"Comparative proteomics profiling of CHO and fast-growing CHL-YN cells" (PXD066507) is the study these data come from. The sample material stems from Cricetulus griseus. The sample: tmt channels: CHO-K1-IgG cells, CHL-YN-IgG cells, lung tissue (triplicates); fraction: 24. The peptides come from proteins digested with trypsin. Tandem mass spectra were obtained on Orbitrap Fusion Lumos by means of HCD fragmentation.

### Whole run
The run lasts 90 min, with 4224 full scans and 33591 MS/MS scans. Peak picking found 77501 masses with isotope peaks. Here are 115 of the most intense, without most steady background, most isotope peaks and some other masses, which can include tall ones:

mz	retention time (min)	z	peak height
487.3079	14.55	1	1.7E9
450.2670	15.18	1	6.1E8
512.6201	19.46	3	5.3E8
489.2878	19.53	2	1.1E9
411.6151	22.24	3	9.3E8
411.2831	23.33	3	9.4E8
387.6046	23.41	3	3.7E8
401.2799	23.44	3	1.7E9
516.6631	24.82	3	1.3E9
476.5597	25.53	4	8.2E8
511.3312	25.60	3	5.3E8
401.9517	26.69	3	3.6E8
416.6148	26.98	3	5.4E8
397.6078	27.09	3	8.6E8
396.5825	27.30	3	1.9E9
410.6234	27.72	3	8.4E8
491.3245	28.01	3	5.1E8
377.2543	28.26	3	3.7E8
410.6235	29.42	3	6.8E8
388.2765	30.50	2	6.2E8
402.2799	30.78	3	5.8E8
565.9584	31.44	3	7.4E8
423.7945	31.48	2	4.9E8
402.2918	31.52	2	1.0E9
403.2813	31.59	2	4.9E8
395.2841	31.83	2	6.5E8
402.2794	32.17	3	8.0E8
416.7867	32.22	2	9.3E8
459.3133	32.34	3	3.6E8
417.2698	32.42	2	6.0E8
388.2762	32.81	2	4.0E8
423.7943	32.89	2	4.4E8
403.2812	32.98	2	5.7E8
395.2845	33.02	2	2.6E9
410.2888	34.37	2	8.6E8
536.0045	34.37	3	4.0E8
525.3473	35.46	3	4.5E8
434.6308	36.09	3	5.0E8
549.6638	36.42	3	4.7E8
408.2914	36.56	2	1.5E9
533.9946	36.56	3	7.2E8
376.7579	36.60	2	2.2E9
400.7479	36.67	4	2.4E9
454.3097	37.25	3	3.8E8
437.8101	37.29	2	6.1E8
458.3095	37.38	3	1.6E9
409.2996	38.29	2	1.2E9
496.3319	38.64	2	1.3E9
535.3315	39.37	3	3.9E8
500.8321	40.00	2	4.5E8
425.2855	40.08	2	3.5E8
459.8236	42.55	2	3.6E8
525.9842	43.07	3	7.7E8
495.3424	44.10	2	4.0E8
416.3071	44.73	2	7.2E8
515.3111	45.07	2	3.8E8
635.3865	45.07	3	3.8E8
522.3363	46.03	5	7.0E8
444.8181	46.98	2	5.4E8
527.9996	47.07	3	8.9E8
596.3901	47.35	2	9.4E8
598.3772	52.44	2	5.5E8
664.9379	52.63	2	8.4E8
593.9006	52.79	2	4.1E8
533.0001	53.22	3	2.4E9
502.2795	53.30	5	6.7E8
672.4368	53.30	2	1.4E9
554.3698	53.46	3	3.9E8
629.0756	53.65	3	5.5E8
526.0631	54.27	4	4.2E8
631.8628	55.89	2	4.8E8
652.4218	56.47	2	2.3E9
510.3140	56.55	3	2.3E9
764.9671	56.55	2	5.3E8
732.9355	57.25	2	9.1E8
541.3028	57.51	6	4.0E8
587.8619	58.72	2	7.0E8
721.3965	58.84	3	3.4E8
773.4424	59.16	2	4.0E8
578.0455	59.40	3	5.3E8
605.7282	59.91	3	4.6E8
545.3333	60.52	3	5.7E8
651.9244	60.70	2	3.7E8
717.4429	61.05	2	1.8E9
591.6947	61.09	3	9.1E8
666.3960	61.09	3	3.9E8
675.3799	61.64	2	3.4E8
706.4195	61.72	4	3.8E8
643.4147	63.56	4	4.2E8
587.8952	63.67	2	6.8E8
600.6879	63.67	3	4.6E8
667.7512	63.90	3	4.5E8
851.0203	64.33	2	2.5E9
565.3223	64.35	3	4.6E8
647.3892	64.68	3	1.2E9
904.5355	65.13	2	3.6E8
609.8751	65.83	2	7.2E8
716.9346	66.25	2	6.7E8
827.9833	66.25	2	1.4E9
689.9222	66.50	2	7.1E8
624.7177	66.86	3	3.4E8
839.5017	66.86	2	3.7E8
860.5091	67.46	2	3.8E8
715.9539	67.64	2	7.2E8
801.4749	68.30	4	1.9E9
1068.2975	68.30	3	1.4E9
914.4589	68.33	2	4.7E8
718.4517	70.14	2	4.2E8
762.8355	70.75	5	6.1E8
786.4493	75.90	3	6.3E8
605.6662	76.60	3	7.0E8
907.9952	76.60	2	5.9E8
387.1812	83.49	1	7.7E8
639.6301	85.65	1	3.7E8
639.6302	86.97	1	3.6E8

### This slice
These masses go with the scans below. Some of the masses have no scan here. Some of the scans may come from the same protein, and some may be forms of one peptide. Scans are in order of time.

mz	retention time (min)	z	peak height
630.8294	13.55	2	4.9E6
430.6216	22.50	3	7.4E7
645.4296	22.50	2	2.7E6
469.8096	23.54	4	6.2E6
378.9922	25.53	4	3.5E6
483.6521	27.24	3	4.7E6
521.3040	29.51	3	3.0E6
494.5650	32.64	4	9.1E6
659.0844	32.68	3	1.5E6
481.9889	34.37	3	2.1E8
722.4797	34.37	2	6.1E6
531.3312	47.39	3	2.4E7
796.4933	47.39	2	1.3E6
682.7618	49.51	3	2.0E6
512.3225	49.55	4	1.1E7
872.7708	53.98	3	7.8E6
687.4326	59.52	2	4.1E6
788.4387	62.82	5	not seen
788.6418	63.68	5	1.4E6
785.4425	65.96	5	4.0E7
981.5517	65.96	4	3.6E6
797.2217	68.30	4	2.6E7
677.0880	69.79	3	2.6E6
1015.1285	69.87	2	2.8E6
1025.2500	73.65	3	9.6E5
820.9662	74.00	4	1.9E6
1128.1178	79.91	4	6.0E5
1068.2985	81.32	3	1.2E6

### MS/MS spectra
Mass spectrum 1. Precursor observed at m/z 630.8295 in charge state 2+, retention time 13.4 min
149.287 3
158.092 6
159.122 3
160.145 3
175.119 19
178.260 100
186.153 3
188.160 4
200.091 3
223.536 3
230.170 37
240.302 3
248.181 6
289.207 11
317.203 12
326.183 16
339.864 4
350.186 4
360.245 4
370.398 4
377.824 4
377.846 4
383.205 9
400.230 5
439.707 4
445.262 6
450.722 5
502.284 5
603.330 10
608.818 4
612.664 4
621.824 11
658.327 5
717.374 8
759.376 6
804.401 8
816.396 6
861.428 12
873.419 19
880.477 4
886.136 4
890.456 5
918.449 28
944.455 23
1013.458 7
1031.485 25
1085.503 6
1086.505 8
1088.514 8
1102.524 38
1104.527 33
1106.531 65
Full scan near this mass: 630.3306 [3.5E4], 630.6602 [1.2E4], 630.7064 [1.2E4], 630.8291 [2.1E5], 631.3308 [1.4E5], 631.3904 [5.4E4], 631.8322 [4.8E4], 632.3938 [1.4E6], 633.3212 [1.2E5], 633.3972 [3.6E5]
Peptide candidates:
1. (tmt)-SAGGTGGSGGPAR - 99%
Protein: E3 ubiquitin-protein ligase TRIM47 (Trim47, A0A8C2N5G8)
Peak assignments:
y1+: 175.12
y4+: 400.23
y8+: 658.33
y9+: 759.38
y10+: 816.40
y11+: 873.42
y12+: 944.46
b1+: 317.20
b3+: 445.26
b4+: 502.28
b5+: 603.33
b7+: 717.37
b8+: 804.40
b9+: 861.43
b10+: 918.45
y1-NH3+: 158.09
y3-NH3+: 326.18
y4-NH3+: 383.21
a1+: 289.21
a2+: 360.25
a10+: 890.46
precursor-H2O++: 621.82
intact tag: 230.17

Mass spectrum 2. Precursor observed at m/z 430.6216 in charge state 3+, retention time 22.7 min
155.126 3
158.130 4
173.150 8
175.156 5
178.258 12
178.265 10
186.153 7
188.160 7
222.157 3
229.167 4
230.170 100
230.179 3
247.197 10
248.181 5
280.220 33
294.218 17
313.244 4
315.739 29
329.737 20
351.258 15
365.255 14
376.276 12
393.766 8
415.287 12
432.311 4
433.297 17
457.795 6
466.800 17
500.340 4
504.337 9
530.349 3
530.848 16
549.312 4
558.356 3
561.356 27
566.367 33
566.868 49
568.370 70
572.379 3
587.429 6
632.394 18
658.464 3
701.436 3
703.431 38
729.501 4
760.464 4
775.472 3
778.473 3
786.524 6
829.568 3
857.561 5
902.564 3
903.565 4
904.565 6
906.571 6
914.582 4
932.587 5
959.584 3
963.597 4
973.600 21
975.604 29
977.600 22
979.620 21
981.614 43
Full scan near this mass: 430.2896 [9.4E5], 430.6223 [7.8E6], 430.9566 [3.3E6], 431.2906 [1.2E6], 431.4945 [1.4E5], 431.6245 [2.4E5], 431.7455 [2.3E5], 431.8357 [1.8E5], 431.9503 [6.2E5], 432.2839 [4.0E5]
Peptide candidates:
1. (tmt)-K(tmt)AAGAGK(tmt) - 99%
Protein: Elongation factor 1-alpha 1 (EEF1A1, P62629)
Peak assignments:
y1+: 376.28
y2+: 433.30
y3+: 504.34
y4+: 561.36
y5+: 632.39
y6+: 703.43
b1+: 587.43
b1++: 294.22
b2+: 658.46
b2++: 329.74
b3+: 729.50
b3++: 365.26
b4+: 786.52
b4++: 393.77
b5+: 857.56
b6+: 914.58
b6++: 457.80
y2-H2O+: 415.29
a5+: 829.57
intact tag: 230.17

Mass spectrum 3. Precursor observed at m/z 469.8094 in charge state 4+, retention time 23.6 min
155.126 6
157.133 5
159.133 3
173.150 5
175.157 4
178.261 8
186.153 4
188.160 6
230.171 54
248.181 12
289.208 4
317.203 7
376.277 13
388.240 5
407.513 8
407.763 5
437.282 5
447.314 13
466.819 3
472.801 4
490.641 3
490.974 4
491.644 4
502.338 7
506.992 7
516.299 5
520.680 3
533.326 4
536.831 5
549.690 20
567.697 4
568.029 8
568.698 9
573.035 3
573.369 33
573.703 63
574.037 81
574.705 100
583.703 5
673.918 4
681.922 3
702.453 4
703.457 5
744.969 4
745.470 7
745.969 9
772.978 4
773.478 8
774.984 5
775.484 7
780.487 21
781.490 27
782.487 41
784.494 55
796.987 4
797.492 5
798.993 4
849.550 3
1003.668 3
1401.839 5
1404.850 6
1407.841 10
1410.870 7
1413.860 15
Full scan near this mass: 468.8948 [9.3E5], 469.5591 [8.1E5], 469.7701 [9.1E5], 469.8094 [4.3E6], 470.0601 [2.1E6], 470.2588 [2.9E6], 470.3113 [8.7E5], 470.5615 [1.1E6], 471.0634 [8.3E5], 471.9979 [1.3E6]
Peptide candidates:
1. (tmt)-SAQK(tmt)AQK(tmt)AK(tmt) - 90%
Protein: Elongation factor 1-alpha 1 (EEF1A1, P62629)
Peak assignments:
y1+: 376.28
y2+: 447.31
y4++: 466.82
y5+: 1003.67
y5++: 502.34
y8+++: 520.68
b1+: 317.20
b2+: 388.24
b3+: 516.30
b4++: 437.28
b5++: 472.80
b6++: 536.83
a1+: 289.21
intact tag: 230.17

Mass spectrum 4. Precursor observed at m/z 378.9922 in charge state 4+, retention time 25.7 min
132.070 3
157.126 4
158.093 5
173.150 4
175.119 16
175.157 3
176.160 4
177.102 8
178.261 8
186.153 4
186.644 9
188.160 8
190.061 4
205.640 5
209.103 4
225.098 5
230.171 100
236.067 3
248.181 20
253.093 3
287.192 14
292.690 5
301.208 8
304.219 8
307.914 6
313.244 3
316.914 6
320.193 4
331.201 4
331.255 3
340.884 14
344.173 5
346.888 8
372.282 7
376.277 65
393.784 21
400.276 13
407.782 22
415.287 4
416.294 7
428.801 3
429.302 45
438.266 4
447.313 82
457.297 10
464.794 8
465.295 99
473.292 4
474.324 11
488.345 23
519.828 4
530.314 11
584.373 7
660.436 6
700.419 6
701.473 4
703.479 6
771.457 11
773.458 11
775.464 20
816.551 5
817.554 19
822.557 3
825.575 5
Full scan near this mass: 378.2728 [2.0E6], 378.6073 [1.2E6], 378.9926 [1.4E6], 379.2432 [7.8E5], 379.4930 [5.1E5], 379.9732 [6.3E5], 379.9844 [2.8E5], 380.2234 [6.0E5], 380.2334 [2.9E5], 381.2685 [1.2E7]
Peptide candidates:
1. (tmt)-GIGK(tmt)DHAK(tmt) - 99%
Protein: DNA-directed RNA polymerases I and III subunit RPAC1 (Polr1c, A0A061IQH8)
Peak assignments:
y1+: 376.28
y2+: 447.31
y3+: 584.37
y3++: 292.69
b1+: 287.19
b2+: 400.28
b3+: 457.30
b4++: 407.78
b5++: 465.30
y5-H2O++: 519.83
a2+: 372.28
a3+: 429.30
int. HA: 209.10
int. DH-CO: 225.10
int. DH: 253.09
int. GK(tmt): 415.29
int. K(tmt)D: 473.29
int. GK(tmt)D: 530.31
intact tag: 230.17

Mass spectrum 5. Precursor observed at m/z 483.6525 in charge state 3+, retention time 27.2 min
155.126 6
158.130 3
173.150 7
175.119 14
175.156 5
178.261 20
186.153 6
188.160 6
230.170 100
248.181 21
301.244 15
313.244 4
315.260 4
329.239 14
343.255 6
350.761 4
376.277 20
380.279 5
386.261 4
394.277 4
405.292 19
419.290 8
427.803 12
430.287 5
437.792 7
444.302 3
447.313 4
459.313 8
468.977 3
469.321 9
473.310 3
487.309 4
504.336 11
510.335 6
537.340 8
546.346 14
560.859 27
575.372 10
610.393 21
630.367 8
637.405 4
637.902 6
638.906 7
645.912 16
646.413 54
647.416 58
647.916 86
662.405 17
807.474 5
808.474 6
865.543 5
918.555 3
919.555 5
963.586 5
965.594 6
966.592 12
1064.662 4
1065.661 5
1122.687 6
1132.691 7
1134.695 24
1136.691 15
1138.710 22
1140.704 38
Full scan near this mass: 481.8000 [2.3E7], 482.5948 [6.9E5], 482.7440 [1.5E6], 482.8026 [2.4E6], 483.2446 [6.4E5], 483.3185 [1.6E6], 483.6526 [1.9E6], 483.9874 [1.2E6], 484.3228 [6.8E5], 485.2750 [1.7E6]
Peptide candidates:
1. (tmt)-VTK(tmt)SAQK(tmt) - 99%
Protein: Elongation factor 1-alpha 1 (EEF1A1, P62629)
Peak assignments:
y1+: 376.28
y2+: 504.34
y3+: 575.37
y4+: 662.41
y5++: 510.34
y6++: 560.86
b1+: 329.24
b2+: 430.29
b3++: 394.28
b4++: 437.79
b5++: 473.31
b6++: 537.34
y2-NH3+: 487.31
a1+: 301.24
intact tag: 230.17

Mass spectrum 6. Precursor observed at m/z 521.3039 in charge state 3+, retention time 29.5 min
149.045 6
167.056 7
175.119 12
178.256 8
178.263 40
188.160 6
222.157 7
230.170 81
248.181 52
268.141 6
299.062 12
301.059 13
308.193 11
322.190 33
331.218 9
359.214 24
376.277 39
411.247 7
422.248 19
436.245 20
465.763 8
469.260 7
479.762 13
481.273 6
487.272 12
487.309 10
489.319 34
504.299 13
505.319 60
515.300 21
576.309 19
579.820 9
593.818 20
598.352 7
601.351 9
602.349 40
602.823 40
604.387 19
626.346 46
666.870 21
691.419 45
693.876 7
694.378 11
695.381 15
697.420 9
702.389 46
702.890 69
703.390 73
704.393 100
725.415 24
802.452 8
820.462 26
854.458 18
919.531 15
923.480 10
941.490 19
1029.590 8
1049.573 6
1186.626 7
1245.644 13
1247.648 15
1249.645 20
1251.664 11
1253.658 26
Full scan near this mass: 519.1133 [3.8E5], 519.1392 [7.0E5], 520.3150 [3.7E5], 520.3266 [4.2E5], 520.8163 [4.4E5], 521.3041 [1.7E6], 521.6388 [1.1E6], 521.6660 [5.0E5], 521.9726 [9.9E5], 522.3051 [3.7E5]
Peptide candidates:
1. (tmt)-EQRVESVEK(tmt) - 99%
Protein: Coiled-coil domain containing 124 (Ccdc124, G3H4B6)
Peak assignments:
y1+: 376.28
y2+: 505.32
y3+: 604.39
y4+: 691.42
y5+: 820.46
y6+: 919.53
y8++: 602.35
b1+: 359.21
b2+: 487.27
b3++: 322.19
b5++: 436.25
b6++: 479.76
b8+: 1186.63
b8++: 593.82
y2-H2O+: 487.31
y5-H2O+: 802.45
b2-H2O+: 469.26
b3-NH3+: 626.35
b4-NH3+: 725.42
b5-NH3+: 854.46
b6-NH3+: 941.49
a1+: 331.22
precursor-H2O+++: 515.30
intact tag: 230.17

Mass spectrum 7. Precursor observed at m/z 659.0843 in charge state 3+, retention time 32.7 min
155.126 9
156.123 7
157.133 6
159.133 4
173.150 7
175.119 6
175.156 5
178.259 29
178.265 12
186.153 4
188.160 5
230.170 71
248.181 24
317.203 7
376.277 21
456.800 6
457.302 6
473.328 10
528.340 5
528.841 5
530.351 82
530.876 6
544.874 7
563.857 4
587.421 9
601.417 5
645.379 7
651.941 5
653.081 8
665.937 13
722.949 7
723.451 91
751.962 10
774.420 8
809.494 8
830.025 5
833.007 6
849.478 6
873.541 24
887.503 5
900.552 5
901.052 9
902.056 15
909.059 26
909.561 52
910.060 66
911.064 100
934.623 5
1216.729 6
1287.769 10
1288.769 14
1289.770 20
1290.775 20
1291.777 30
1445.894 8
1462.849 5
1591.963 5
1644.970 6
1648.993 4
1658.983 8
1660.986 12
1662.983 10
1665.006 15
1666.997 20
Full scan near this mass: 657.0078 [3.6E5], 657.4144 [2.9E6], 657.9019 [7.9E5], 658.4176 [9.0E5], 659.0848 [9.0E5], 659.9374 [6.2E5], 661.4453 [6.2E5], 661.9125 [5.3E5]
Peptide candidates:
1. (tmt)-SGK(tmt)K(tmt)LEDGPK(tmt) - 99%
Protein: Elongation factor 1-alpha 1 (EEF1A1, P62629)
Peak assignments:
y1+: 376.28
y2+: 473.33
y3+: 530.35
y4+: 645.38
y5+: 774.42
y6+: 887.50
y9++: 830.03
b1+: 317.20
b4++: 544.87
b5++: 601.42
b6++: 665.94
b7+: 1445.89
b7++: 723.45
b8++: 751.96
precursor-H2O+++: 653.08
intact tag: 230.17

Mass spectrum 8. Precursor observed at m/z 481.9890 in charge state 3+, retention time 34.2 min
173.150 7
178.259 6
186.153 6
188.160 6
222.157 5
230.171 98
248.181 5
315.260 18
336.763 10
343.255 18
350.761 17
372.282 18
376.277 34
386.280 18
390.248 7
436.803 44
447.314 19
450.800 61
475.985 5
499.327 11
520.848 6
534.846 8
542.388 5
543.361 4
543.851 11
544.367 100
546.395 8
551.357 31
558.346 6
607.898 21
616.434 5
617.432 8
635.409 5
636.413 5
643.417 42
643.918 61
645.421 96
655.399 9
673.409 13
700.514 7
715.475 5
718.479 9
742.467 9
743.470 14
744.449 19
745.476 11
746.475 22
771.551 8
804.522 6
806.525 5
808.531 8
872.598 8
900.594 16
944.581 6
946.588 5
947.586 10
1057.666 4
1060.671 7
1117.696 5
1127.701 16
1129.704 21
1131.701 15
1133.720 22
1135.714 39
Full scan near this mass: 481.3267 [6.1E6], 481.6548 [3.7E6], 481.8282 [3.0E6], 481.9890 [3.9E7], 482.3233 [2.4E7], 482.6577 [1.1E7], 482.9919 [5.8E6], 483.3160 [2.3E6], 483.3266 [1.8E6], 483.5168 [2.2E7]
Peptide candidates:
1. (tmt)-IK(tmt)AEPAK(tmt) - 99%
Protein: Phosphoglycerate kinase 1 (PGK1, P50310)
Peak assignments:
y1+: 376.28
y2+: 447.31
y3+: 544.37
y4+: 673.41
y5+: 744.45
y6++: 551.36
b1+: 343.26
b2+: 700.51
b2++: 350.76
b3+: 771.55
b3++: 386.28
b4+: 900.59
b4++: 450.80
b5++: 499.33
b6++: 534.85
y4-H2O+: 655.40
a1+: 315.26
a4+: 872.60
precursor-H2O+++: 475.99
int. K(tmt)AE: 558.35
intact tag: 230.17

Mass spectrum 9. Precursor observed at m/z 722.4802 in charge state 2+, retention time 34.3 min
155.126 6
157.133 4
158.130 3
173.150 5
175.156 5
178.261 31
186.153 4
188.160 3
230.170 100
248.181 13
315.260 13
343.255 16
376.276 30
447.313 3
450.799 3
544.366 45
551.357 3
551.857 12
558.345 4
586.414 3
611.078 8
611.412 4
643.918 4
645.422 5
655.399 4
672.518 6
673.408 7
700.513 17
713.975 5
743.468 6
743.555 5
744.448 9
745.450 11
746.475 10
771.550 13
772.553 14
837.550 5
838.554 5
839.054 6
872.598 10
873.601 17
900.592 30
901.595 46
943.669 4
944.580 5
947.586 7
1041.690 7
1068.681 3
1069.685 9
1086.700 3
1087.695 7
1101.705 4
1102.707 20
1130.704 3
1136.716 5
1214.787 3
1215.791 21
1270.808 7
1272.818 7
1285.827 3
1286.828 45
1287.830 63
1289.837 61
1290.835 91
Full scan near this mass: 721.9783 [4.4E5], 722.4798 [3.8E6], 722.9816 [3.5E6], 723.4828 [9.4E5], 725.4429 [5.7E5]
The same neutral mass as scan 8, in a different charge state and at about the same time. The peaks in common include scan 8's b4+, b4++, y1+, y2+, y3+, y4+, y5+ and y6++.
Peptide candidates:
1. (tmt)-IK(tmt)AEPAK(tmt) - 99%
Protein: Phosphoglycerate kinase 1 (PGK1, P50310)
Peak assignments:
y1+: 376.28
y2+: 447.31
y3+: 544.37
y4+: 673.41
y5+: 744.45
y6+: 1101.71
y6++: 551.36
b1+: 343.26
b2+: 700.51
b3+: 771.55
b4+: 900.59
b4++: 450.80
b6+: 1068.68
y4-H2O+: 655.40
a1+: 315.26
a2+: 672.52
a3+: 743.56
a4+: 872.60
int. K(tmt)AE: 558.35
intact tag: 230.17

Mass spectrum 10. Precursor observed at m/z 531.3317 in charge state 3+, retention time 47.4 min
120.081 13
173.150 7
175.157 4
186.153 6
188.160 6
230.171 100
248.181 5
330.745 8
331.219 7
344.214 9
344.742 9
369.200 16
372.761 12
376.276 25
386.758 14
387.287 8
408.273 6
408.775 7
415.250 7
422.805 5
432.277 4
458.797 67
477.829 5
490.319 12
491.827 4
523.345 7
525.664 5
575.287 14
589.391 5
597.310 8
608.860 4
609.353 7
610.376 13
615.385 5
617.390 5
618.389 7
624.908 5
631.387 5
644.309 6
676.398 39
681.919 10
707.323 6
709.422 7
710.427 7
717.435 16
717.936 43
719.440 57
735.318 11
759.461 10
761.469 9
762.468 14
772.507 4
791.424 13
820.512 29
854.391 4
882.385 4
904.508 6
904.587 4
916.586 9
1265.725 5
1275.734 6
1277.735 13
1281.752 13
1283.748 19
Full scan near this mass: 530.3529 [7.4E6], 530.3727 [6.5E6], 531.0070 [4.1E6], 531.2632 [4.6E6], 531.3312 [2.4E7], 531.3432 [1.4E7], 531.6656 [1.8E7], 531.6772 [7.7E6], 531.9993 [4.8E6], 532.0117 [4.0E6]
Peptide candidates:
1. (tmt)-TK(tmt)IDWNK(tmt) - 99%
Protein: F-actin-capping protein subunit alpha (Capza1, A0A8C2LCE2)
Peak assignments:
y1+: 376.28
y2+: 490.32
y3+: 676.40
y4+: 791.42
y5+: 904.51
y6++: 631.39
b1+: 331.22
b2++: 344.74
b4+: 916.59
b4++: 458.80
b6++: 608.86
intact tag: 230.17

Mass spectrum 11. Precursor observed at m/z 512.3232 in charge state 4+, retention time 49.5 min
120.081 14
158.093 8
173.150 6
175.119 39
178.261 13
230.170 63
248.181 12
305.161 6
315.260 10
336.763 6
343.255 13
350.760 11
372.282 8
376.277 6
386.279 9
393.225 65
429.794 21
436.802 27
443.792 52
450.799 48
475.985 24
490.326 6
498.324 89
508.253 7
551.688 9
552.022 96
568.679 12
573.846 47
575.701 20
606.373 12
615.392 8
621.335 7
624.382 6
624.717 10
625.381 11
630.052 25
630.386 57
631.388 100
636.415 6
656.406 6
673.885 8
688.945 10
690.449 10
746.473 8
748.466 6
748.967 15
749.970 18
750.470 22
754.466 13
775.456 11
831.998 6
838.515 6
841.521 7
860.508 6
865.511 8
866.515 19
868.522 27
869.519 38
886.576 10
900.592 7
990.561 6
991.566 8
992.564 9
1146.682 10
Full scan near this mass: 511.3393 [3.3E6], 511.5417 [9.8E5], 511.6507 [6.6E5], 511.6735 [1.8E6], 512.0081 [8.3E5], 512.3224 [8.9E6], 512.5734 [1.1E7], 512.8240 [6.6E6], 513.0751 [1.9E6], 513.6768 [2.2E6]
Compared with scan 9, this peptide measures about 602.32 Da heavier. Shared peaks include that scan's b1+, b4+ and b4++. Moved by the same mass: scan 9's y3+ to 1146.68 (y8+ here).
Peptide candidates:
1. (tmt)-IK(tmt)AEPAK(tmt)IDAFR - 99%
Protein: Phosphoglycerate kinase 1 (PGK1, P50310)
Peak assignments:
y1+: 175.12
y3+: 393.23
y4+: 508.25
y5+: 621.34
y8+: 1146.68
y8++: 573.85
y10++: 673.89
y11+++: 568.68
b1+: 343.26
b2++: 350.76
b3++: 386.28
b4+: 900.59
b4++: 450.80
b7+++: 475.99
b9+++: 552.02
b10+++: 575.70
y1-NH3+: 158.09
y2-NH3+: 305.16
b5-H2O++: 490.33
a1+: 315.26
int. PAK(tmt)ID: 754.47
Imm-F: 120.08
intact tag: 230.17

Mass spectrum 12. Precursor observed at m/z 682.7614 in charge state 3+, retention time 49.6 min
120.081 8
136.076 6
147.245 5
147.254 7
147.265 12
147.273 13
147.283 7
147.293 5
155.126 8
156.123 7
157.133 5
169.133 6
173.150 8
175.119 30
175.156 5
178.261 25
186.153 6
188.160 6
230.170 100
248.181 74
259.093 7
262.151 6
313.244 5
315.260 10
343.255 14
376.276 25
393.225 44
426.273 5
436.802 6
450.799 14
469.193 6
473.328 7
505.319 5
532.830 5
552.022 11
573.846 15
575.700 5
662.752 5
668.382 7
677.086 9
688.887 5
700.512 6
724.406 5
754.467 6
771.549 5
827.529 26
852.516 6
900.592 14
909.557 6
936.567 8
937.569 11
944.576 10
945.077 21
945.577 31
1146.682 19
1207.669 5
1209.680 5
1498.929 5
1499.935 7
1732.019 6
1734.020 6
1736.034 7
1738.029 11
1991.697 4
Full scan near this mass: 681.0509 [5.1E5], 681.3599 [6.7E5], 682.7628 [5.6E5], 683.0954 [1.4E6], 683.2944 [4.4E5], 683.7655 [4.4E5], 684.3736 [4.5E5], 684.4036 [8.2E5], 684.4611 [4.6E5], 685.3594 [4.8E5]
The same neutral mass as scan 11, in a different charge state and at about the same time. The peaks in common include scan 11's b1+, b4+, b4++, y1+, y3+, y8+ and y8++.
Peptide candidates:
1. (tmt)-IK(tmt)AEPAK(tmt)IDAFR - 99%
Protein: Phosphoglycerate kinase 1 (PGK1, P50310)
Peak assignments:
y1+: 175.12
y3+: 393.23
y8+: 1146.68
y8++: 573.85
y11++: 852.52
b1+: 343.26
b2+: 700.51
b3+: 771.55
b4+: 900.59
b4++: 450.80
b9++: 827.53
a1+: 315.26
precursor-NH3+++: 677.09
int. PAK(tmt)ID: 754.47
Imm-F: 120.08
intact tag: 230.17

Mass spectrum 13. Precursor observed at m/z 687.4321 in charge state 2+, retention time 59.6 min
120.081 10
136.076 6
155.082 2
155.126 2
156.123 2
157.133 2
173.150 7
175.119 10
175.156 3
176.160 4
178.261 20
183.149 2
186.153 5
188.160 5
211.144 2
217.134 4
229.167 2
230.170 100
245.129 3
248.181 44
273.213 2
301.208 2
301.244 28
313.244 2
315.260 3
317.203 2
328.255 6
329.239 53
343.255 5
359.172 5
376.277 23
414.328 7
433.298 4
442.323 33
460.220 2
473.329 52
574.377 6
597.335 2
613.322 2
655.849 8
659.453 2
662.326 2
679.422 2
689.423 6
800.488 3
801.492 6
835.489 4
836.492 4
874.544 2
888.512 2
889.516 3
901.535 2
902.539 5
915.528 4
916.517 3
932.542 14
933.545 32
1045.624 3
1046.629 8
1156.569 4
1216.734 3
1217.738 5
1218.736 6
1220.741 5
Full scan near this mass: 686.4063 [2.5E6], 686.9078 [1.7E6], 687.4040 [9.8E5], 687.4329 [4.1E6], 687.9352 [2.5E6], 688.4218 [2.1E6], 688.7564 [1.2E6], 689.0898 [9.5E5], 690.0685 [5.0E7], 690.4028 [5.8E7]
Peptide candidates:
1. (tmt)-VLPFNTPK(tmt) - 98%
Protein: Coiled-coil domain containing 124 (Ccdc124, G3H4B6)
Peak assignments:
y1+: 376.28
y2+: 473.33
y3+: 574.38
y5+: 835.49
y6+: 932.54
y7+: 1045.62
b1+: 329.24
b2+: 442.32
b5+: 800.49
b6+: 901.54
a1+: 301.24
a2+: 414.33
int. PFN: 359.17
int. PFNT: 460.22
Imm-F: 120.08
intact tag: 230.17

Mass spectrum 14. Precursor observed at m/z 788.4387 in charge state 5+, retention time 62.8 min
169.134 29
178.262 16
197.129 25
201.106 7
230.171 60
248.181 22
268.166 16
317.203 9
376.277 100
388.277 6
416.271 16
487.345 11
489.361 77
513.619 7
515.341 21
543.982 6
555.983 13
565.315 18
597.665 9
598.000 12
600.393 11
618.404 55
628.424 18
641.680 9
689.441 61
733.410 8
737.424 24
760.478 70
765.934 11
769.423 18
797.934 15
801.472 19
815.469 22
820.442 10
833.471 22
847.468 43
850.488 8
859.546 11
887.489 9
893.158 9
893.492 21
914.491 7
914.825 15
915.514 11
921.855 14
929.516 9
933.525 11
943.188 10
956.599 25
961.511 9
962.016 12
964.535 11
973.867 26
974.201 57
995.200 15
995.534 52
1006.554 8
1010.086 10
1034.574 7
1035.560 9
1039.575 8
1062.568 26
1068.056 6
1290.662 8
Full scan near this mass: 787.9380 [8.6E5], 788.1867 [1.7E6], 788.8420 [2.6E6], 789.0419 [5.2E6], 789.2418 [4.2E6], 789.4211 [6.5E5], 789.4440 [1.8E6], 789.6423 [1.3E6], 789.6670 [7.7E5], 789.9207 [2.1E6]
Peptide candidates:
1. (tmt)-SVVLMSHLGRPDGVPMPEK(tmt)YSLEPVAAELK(tmt) with an M+1 precursor - 90%
Protein: a variant or close relative of Phosphoglycerate kinase 1 (PGK1, P50310)
Peak assignments:
y1+: 376.28
y2+: 489.36
y3+: 618.40
y4+: 689.44
y5+: 760.48
y6+: 859.55
y7+: 956.60
b1+: 317.20
b2+: 416.27
b3+: 515.34
b4+: 628.42
y3-H2O+: 600.39
a2+: 388.28
a3+: 487.35
int. PVA: 268.17
intact tag: 230.17

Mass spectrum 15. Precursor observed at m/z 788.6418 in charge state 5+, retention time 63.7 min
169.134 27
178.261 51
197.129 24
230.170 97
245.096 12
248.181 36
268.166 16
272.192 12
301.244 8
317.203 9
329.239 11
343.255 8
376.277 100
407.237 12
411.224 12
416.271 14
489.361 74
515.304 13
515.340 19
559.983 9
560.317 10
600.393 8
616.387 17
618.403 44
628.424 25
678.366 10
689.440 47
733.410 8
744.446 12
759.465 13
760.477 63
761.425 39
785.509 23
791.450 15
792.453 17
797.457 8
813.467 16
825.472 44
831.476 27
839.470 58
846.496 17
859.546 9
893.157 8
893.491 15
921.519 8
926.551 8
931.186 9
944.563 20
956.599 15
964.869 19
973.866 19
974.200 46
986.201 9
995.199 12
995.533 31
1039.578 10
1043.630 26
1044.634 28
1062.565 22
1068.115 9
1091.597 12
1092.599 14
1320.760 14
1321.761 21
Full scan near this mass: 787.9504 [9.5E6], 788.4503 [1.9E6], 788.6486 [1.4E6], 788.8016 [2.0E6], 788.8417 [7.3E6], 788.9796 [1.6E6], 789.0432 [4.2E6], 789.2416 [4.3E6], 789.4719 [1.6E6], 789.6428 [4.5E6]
Peptide candidates:
1. (tmt)-SVVLMSHLGRPDGVPM(ox)PDK(tmt)YSLEPVAAELK(tmt) - 99%
Protein: Phosphoglycerate kinase 1 (PGK1, P50310)
Peak assignments:
y1+: 376.28
y2+: 489.36
y3+: 618.40
y4+: 689.44
y5+: 760.48
y6+: 859.55
y7+: 956.60
b1+: 317.20
b2+: 416.27
b3+: 515.34
b4+: 628.42
b5+: 759.47
b6+: 846.50
b12++: 761.43
b14++: 839.47
b14+++: 559.98
b23+++: 995.20
y3-H2O+: 600.39
int. PVA: 268.17
int. PDK(tmt)Y: 733.41
intact tag: 230.17
b14+++ M+1: 560.32
b23+++ M+1: 995.53
Probable second peptide in the scan: (tmt)-VADYIPQLAK(tmt), charge 2, m/z 788.48; its peaks: b3+ 515.30, b4+ 678.37, y5+ 785.51, b5+ 791.45

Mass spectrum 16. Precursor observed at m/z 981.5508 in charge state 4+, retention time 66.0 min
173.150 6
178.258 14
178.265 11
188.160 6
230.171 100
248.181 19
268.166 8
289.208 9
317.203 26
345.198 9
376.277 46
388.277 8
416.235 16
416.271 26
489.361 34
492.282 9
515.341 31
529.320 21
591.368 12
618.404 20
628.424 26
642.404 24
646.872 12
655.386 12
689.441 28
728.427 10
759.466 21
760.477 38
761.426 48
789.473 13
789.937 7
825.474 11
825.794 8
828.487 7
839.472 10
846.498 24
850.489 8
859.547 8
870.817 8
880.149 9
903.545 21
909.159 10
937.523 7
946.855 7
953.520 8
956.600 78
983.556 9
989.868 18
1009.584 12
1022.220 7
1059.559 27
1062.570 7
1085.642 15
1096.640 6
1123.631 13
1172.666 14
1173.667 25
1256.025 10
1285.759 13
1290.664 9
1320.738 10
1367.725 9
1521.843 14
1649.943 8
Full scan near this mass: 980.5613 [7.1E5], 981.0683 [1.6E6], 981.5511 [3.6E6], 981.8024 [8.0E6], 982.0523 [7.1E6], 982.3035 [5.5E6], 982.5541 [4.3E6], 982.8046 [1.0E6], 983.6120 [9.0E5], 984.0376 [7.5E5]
Against scan 15, the neutral mass is about 16.00 Da lighter. The peaks in common include scan 15's b14++, y1+, y2+, y3+, y4+, y5+, y6+ and y7+. Shifted by that mass, divided by the ion's charge: that scan's b23+++ to 989.87.
Peptide candidates:
1. (tmt)-SVVLMSHLGRPDGVPMPDK(tmt)YSLEPVAAELK(tmt) - 99%
Protein: Phosphoglycerate kinase 1 (PGK1, P50310)
Peak assignments:
y1+: 376.28
y2+: 489.36
y3+: 618.40
y4+: 689.44
y5+: 760.48
y6+: 859.55
y7+: 956.60
y8+: 1085.64
y10+: 1285.76
y12++: 903.55
y14++: 1009.58
y16++: 1123.63
b1+: 317.20
b2+: 416.27
b3+: 515.34
b4+: 628.42
b5+: 759.47
b6+: 846.50
b7+: 983.56
b7++: 492.28
b8+: 1096.64
b10++: 655.39
b12+: 1521.84
b12++: 761.43
b13++: 789.94
b14++: 839.47
b16++: 953.52
b18++: 1059.56
b19+++: 825.79
b20+++: 880.15
b21+++: 909.16
b22+++: 946.86
b23+++: 989.87
b24+++: 1022.22
b6-H2O+: 828.49
b10-NH3++: 646.87
a1+: 289.21
a2+: 388.28
int. PVA: 268.17
intact tag: 230.17

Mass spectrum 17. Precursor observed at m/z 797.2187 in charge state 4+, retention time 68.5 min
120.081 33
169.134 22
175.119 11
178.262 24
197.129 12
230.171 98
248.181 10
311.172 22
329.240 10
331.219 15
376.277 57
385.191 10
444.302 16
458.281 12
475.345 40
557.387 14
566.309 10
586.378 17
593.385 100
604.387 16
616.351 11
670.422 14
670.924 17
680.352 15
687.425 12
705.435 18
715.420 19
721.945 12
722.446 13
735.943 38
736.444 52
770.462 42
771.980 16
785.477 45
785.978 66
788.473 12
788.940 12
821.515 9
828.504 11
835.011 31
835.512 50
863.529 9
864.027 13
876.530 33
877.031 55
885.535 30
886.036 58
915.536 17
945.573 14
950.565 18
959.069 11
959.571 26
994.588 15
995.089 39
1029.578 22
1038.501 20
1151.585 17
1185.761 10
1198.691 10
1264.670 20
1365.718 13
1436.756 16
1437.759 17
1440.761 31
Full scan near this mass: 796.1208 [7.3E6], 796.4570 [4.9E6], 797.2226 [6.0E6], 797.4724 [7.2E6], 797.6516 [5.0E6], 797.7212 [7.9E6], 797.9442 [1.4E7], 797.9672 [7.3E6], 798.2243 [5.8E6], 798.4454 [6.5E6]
Peptide candidates:
1. (tmt)-VETGVLK(tmt)PGMVVTFAPVN(-nh3)VTTEVK(tmt) - 70%
Protein: Elongation factor 1-alpha 1 (EEF1A1, P62629), if the peptide is right
Peak assignments:
y1+: 376.28
y2+: 475.35
y3+: 604.39
y4+: 705.44
y9+: 1198.69
b1+: 329.24
b2+: 458.28
b4+: 616.35
b5+: 715.42
b6+: 828.50
b7+: 1185.76
b7++: 593.39
b9++: 670.42
b10++: 735.94
b11++: 785.48
b12++: 835.01
b13++: 885.54
b14++: 959.07
b15++: 994.59
y3-H2O+: 586.38
y4-H2O+: 687.43
y5-H2O+: 788.47
int. PV-CO: 169.13
int. PV: 197.13
int. PGMV: 385.19
Imm-F: 120.08
intact tag: 230.17
b9++ M+1: 670.92
b10++ M+1: 736.44
b11++ M+1: 785.98
b12++ M+1: 835.51
b13++ M+1: 886.04

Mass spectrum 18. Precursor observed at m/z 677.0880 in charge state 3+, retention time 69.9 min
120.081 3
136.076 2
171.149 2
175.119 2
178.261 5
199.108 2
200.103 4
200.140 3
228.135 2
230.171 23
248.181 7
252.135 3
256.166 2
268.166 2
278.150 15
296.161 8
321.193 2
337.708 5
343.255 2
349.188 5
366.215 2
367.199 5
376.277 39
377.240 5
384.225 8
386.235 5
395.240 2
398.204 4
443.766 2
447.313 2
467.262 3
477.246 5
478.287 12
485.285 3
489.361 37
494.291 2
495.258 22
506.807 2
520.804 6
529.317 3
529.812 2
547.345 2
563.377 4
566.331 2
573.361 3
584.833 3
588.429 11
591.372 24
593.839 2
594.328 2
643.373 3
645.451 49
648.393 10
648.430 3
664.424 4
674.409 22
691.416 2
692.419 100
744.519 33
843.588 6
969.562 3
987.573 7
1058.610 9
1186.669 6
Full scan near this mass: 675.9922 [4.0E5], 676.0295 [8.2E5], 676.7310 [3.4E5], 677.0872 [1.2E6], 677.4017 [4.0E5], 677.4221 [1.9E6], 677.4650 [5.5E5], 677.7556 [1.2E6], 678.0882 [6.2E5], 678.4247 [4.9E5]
Peptide candidates:
1. (tmt)-FTITPPTAQVVGVLK(tmt) - 99%
Protein: F-actin-capping protein subunit alpha (Capza1, A0A8C2LCE2)
Peak assignments:
y1+: 376.28
y2+: 489.36
y3+: 588.43
y4+: 645.45
y5+: 744.52
y6+: 843.59
b1+: 377.24
b2+: 478.29
b3+: 591.37
b4+: 692.42
b7+: 987.57
b8+: 1058.61
b9+: 1186.67
b3-H2O+: 573.36
b4-H2O+: 674.41
b7-H2O+: 969.56
a3+: 563.38
a4+: 664.42
int. TP: 199.11
int. AQ: 200.10
int. QV-CO: 200.14
int. QV: 228.14
int. VVG: 256.17
int. TPP-H2O: 278.15
int. TPP: 296.16
int. PPTA: 367.20
int. QVVG: 384.23
int. PTAQ: 398.20
int. PPTAQ: 495.26
int. PPTAQV: 594.33
Imm-F: 120.08
intact tag: 230.17

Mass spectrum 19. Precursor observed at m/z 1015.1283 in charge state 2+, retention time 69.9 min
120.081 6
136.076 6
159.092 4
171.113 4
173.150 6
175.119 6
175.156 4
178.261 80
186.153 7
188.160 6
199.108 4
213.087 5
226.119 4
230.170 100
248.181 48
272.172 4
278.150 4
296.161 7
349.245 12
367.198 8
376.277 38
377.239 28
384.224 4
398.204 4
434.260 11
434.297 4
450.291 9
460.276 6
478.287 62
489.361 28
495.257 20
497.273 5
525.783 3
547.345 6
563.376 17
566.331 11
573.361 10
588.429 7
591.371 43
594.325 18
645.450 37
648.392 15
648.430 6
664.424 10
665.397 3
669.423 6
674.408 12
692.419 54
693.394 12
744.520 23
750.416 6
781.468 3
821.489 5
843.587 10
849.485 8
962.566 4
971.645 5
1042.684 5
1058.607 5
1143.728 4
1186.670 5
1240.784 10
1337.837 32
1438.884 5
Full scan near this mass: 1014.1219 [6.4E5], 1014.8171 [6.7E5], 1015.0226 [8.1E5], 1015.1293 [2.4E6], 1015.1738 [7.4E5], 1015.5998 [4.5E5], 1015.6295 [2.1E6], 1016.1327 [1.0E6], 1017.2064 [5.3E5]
Same neutral mass as scan 18, at another charge and at about the same time. Shared peaks include scan 18's b8+, b9+, y1+, y2+, y3+, y4+, y5+ and y6+.
Peptide candidates:
1. (tmt)-FTITPPTAQVVGVLK(tmt) - 99%
Protein: F-actin-capping protein subunit alpha (Capza1, A0A8C2LCE2)
Peak assignments:
y1+: 376.28
y2+: 489.36
y3+: 588.43
y4+: 645.45
y5+: 744.52
y6+: 843.59
y7+: 971.65
y8+: 1042.68
y9+: 1143.73
y10+: 1240.78
y11+: 1337.84
y11++: 669.42
y12+: 1438.88
b1+: 377.24
b2+: 478.29
b3+: 591.37
b4+: 692.42
b8+: 1058.61
b9+: 1186.67
b2-H2O+: 460.28
b3-H2O+: 573.36
b4-H2O+: 674.41
a1+: 349.25
a2+: 450.29
a3+: 563.38
a4+: 664.42
int. TP-CO: 171.11
int. TP: 199.11
int. TPP-H2O: 278.15
int. TPP: 296.16
int. PPTA: 367.20
int. QVVG: 384.22
int. PTAQ: 398.20
int. PPTAQ: 495.26
int. PTAQV: 497.27
int. PPTAQV: 594.33
Imm-F: 120.08
intact tag: 230.17

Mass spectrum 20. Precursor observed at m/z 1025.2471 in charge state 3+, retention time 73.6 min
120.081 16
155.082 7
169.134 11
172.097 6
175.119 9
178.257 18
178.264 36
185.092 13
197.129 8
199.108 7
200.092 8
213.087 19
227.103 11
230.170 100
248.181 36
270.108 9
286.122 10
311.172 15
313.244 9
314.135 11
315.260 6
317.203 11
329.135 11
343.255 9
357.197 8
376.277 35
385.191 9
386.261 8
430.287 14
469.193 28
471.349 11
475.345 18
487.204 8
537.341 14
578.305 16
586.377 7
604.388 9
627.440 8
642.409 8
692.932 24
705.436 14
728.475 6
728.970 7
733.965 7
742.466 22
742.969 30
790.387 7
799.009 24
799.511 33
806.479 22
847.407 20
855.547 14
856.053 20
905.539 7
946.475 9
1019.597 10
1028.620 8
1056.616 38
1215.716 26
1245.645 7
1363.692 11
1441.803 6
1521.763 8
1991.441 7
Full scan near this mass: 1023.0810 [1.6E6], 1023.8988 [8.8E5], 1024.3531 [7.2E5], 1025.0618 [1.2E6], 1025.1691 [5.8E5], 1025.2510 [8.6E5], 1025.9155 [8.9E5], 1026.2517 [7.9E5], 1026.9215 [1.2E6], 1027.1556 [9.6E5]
Peptide candidates:
1. (tmt)-VETGVLK(succ)PGMVVTFAPVNVTTEVK(tmt) - 40%
Protein: Elongation factor 1-alpha 1 (EEF1A1, P62629), if the peptide is right
Peak assignments:
y1+: 376.28
y2+: 475.35
y3+: 604.39
y4+: 705.44
y5+: 806.48
y7+: 1019.60
y9+: 1215.72
b7+: 1056.62
y3-H2O+: 586.38
a2+: 430.29
a7+: 1028.62
int. PGM: 286.12
int. PVN: 311.17
int. PGMV: 385.19
Imm-F: 120.08
intact tag: 230.17

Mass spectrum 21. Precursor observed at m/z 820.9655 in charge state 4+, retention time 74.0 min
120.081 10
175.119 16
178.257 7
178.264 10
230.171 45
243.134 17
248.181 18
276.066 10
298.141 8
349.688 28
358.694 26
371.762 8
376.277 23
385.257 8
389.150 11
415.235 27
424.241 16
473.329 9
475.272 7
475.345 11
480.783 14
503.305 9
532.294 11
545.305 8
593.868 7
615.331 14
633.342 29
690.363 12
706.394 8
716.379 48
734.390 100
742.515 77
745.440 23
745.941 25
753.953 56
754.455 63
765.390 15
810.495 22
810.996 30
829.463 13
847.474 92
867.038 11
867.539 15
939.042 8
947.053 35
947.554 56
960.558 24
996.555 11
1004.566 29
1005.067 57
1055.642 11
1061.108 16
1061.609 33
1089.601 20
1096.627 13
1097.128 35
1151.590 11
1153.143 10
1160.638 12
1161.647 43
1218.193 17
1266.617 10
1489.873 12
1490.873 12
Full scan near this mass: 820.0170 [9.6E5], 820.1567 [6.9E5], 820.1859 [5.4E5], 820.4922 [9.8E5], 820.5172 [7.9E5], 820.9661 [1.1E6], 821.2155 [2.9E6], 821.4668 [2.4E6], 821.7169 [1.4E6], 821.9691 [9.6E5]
Peptide candidates:
1. (tmt)-SASGTTLLEALDC(cam)ILPPTRPTDK(tmt)PLR - 99%
Protein: Elongation factor 1-alpha 1 (EEF1A1, P62629)
Peak assignments:
y1+: 175.12
y3+: 385.26
y4+: 742.52
y4++: 371.76
y7+: 1055.64
y11++: 753.95
y12++: 810.50
y13++: 867.04
y14++: 947.05
y15++: 1004.57
y16++: 1061.11
y17++: 1096.63
b3+: 475.27
b4+: 532.29
b5+: 633.34
b6+: 734.39
b7+: 847.47
b8+: 960.56
b9+: 1089.60
b10+: 1160.64
y11-NH3+: 1489.87
y11-NH3++: 745.44
b5-H2O+: 615.33
b6-H2O+: 716.38
b7-H2O+: 829.46
a6+: 706.39
a9+: 1061.61
int. LE: 243.13
int. DC(cam): 276.07
int. LDC(cam): 389.15
intact tag: 230.17
y11-NH3++ M+1: 745.94
y11++ M+1: 754.46
y12++ M+1: 811.00
y13++ M+1: 867.54
y14++ M+1: 947.55
y15++ M+1: 1005.07
y11-NH3+ M+1: 1490.87

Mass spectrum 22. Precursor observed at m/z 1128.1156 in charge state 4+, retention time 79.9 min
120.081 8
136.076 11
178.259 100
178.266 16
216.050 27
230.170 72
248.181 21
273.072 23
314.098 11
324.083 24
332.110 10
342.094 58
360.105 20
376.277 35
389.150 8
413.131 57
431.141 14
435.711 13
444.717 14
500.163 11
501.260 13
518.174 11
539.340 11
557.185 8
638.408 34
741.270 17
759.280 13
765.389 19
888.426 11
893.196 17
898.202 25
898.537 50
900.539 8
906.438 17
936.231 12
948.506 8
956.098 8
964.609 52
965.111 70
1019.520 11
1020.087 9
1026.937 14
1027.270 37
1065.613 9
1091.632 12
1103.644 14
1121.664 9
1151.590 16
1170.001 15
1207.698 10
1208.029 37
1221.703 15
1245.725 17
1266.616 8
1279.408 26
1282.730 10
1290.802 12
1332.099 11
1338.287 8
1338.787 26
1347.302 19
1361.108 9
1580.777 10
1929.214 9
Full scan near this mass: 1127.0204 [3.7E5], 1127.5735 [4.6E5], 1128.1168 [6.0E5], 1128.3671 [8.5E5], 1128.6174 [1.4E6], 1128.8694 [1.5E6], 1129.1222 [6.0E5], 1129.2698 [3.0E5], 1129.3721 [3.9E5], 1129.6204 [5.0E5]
Peptide candidates: no peptide assigned

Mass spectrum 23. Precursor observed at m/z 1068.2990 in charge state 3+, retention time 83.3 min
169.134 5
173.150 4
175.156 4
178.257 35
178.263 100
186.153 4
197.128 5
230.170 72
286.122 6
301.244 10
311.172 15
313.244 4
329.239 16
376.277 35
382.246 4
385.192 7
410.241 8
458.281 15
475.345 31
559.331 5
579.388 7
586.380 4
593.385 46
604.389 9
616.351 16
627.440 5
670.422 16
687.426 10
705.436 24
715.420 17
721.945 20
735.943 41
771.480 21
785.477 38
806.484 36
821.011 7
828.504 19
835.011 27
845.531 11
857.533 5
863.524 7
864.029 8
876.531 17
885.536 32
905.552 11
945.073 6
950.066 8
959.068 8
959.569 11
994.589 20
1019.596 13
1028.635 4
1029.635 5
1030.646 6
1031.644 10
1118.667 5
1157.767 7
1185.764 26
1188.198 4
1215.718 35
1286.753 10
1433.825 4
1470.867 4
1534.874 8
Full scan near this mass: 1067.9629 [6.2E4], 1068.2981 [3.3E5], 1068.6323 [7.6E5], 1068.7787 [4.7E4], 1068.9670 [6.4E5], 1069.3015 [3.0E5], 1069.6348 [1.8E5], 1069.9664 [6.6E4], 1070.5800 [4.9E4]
Peptide candidates:
1. (tmt)-VETGVLK(tmt)PGMVVTFAPVNVTTEVK(tmt) - 99%
Protein: Elongation factor 1-alpha 1 (EEF1A1, P62629)
Peak assignments:
y1+: 376.28
y2+: 475.35
y3+: 604.39
y4+: 705.44
y5+: 806.48
y6+: 905.55
y7+: 1019.60
y8+: 1118.67
y9+: 1215.72
y10+: 1286.75
y11+: 1433.83
y12+: 1534.87
y18++: 1188.20
b1+: 329.24
b2+: 458.28
b3+: 559.33
b4+: 616.35
b5+: 715.42
b6+: 828.50
b7+: 1185.76
b7++: 593.39
b9++: 670.42
b10+: 1470.87
b10++: 735.94
b11++: 785.48
b12++: 835.01
b13++: 885.54
b14++: 959.07
b15++: 994.59
y3-H2O+: 586.38
y4-H2O+: 687.43
b13-H2O++: 876.53
b14-H2O++: 950.07
a1+: 301.24
a7+: 1157.77
int. PV-CO: 169.13
int. PV: 197.13
int. PGM: 286.12
int. PVN: 311.17
int. PGMV: 385.19
int. PVNV: 410.24
int. GVLK(tmt): 627.44
intact tag: 230.17
b14++ M+1: 959.57

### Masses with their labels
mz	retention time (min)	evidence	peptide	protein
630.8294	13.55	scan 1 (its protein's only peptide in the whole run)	(tmt)-SAGGTGGSGGPAR	Trim47 (rests on one peptide)
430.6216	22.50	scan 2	(tmt)-K(tmt)AAGAGK(tmt)	EEF1A1
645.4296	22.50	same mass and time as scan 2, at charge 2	(tmt)-K(tmt)AAGAGK(tmt)	EEF1A1
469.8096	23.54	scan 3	(tmt)-SAQK(tmt)AQK(tmt)AK(tmt)	EEF1A1
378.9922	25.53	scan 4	(tmt)-GIGK(tmt)DHAK(tmt)	Polr1c
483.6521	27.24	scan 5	(tmt)-VTK(tmt)SAQK(tmt)	EEF1A1
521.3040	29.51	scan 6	(tmt)-EQRVESVEK(tmt)	Ccdc124
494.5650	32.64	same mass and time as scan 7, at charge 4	(tmt)-SGK(tmt)K(tmt)LEDGPK(tmt)	EEF1A1
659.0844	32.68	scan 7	(tmt)-SGK(tmt)K(tmt)LEDGPK(tmt)	EEF1A1
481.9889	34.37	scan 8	(tmt)-IK(tmt)AEPAK(tmt)	PGK1
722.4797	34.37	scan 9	(tmt)-IK(tmt)AEPAK(tmt)	PGK1
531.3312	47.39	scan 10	(tmt)-TK(tmt)IDWNK(tmt)	Capza1
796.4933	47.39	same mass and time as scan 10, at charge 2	(tmt)-TK(tmt)IDWNK(tmt)	Capza1
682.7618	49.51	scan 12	(tmt)-IK(tmt)AEPAK(tmt)IDAFR	PGK1
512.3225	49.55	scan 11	(tmt)-IK(tmt)AEPAK(tmt)IDAFR	PGK1
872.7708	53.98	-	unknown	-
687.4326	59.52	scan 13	(tmt)-VLPFNTPK(tmt)	Ccdc124
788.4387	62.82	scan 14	(tmt)-SVVLMSHLGRPDGVPMPEK(tmt)YSLEPVAAELK(tmt) with an M+1 precursor	a variant or close relative of PGK1
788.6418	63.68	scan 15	(tmt)-SVVLMSHLGRPDGVPM(ox)PDK(tmt)YSLEPVAAELK(tmt)	PGK1
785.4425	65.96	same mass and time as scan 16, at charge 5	(tmt)-SVVLMSHLGRPDGVPMPDK(tmt)YSLEPVAAELK(tmt)	PGK1
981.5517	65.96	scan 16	(tmt)-SVVLMSHLGRPDGVPMPDK(tmt)YSLEPVAAELK(tmt)	PGK1
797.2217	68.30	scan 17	(tmt)-VETGVLK(tmt)PGMVVTFAPVN(-nh3)VTTEVK(tmt) (uncertain)	EEF1A1, if the peptide is right
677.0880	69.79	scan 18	(tmt)-FTITPPTAQVVGVLK(tmt)	Capza1
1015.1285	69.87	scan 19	(tmt)-FTITPPTAQVVGVLK(tmt)	Capza1
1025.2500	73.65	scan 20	(tmt)-VETGVLK(succ)PGMVVTFAPVNVTTEVK(tmt) (only a guess)	EEF1A1, if the peptide is right
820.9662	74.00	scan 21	(tmt)-SASGTTLLEALDC(cam)ILPPTRPTDK(tmt)PLR	EEF1A1
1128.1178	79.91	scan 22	unknown	-
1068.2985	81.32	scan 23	(tmt)-VETGVLK(tmt)PGMVVTFAPVNVTTEVK(tmt)	EEF1A1

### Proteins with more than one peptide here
- Scans 2, 3, 5, 7, 21 and 23: 6 peptides of Elongation factor 1-alpha 1 (EEF1A1, P62629). These scans cover residues 222-247, 267-290, 383-392 and 444-462 of its 462 residues. Scans 17 and 20 may belong here too.
- Scans 6 and 13: 2 peptides of Coiled-coil domain containing 124 (Ccdc124, G3H4B6). These scans cover residues 106-114 and 210-217 of its 217 residues.
- Scans 8, 9, 11, 12, 14, 15 and 16: 4 peptides of Phosphoglycerate kinase 1 (PGK1, P50310) or of its close relatives.
- Scans 10, 18 and 19: 2 peptides of F-actin-capping protein subunit alpha (Capza1, A0A8C2LCE2). These scans cover residues 179-193 and 267-273 of its 286 residues.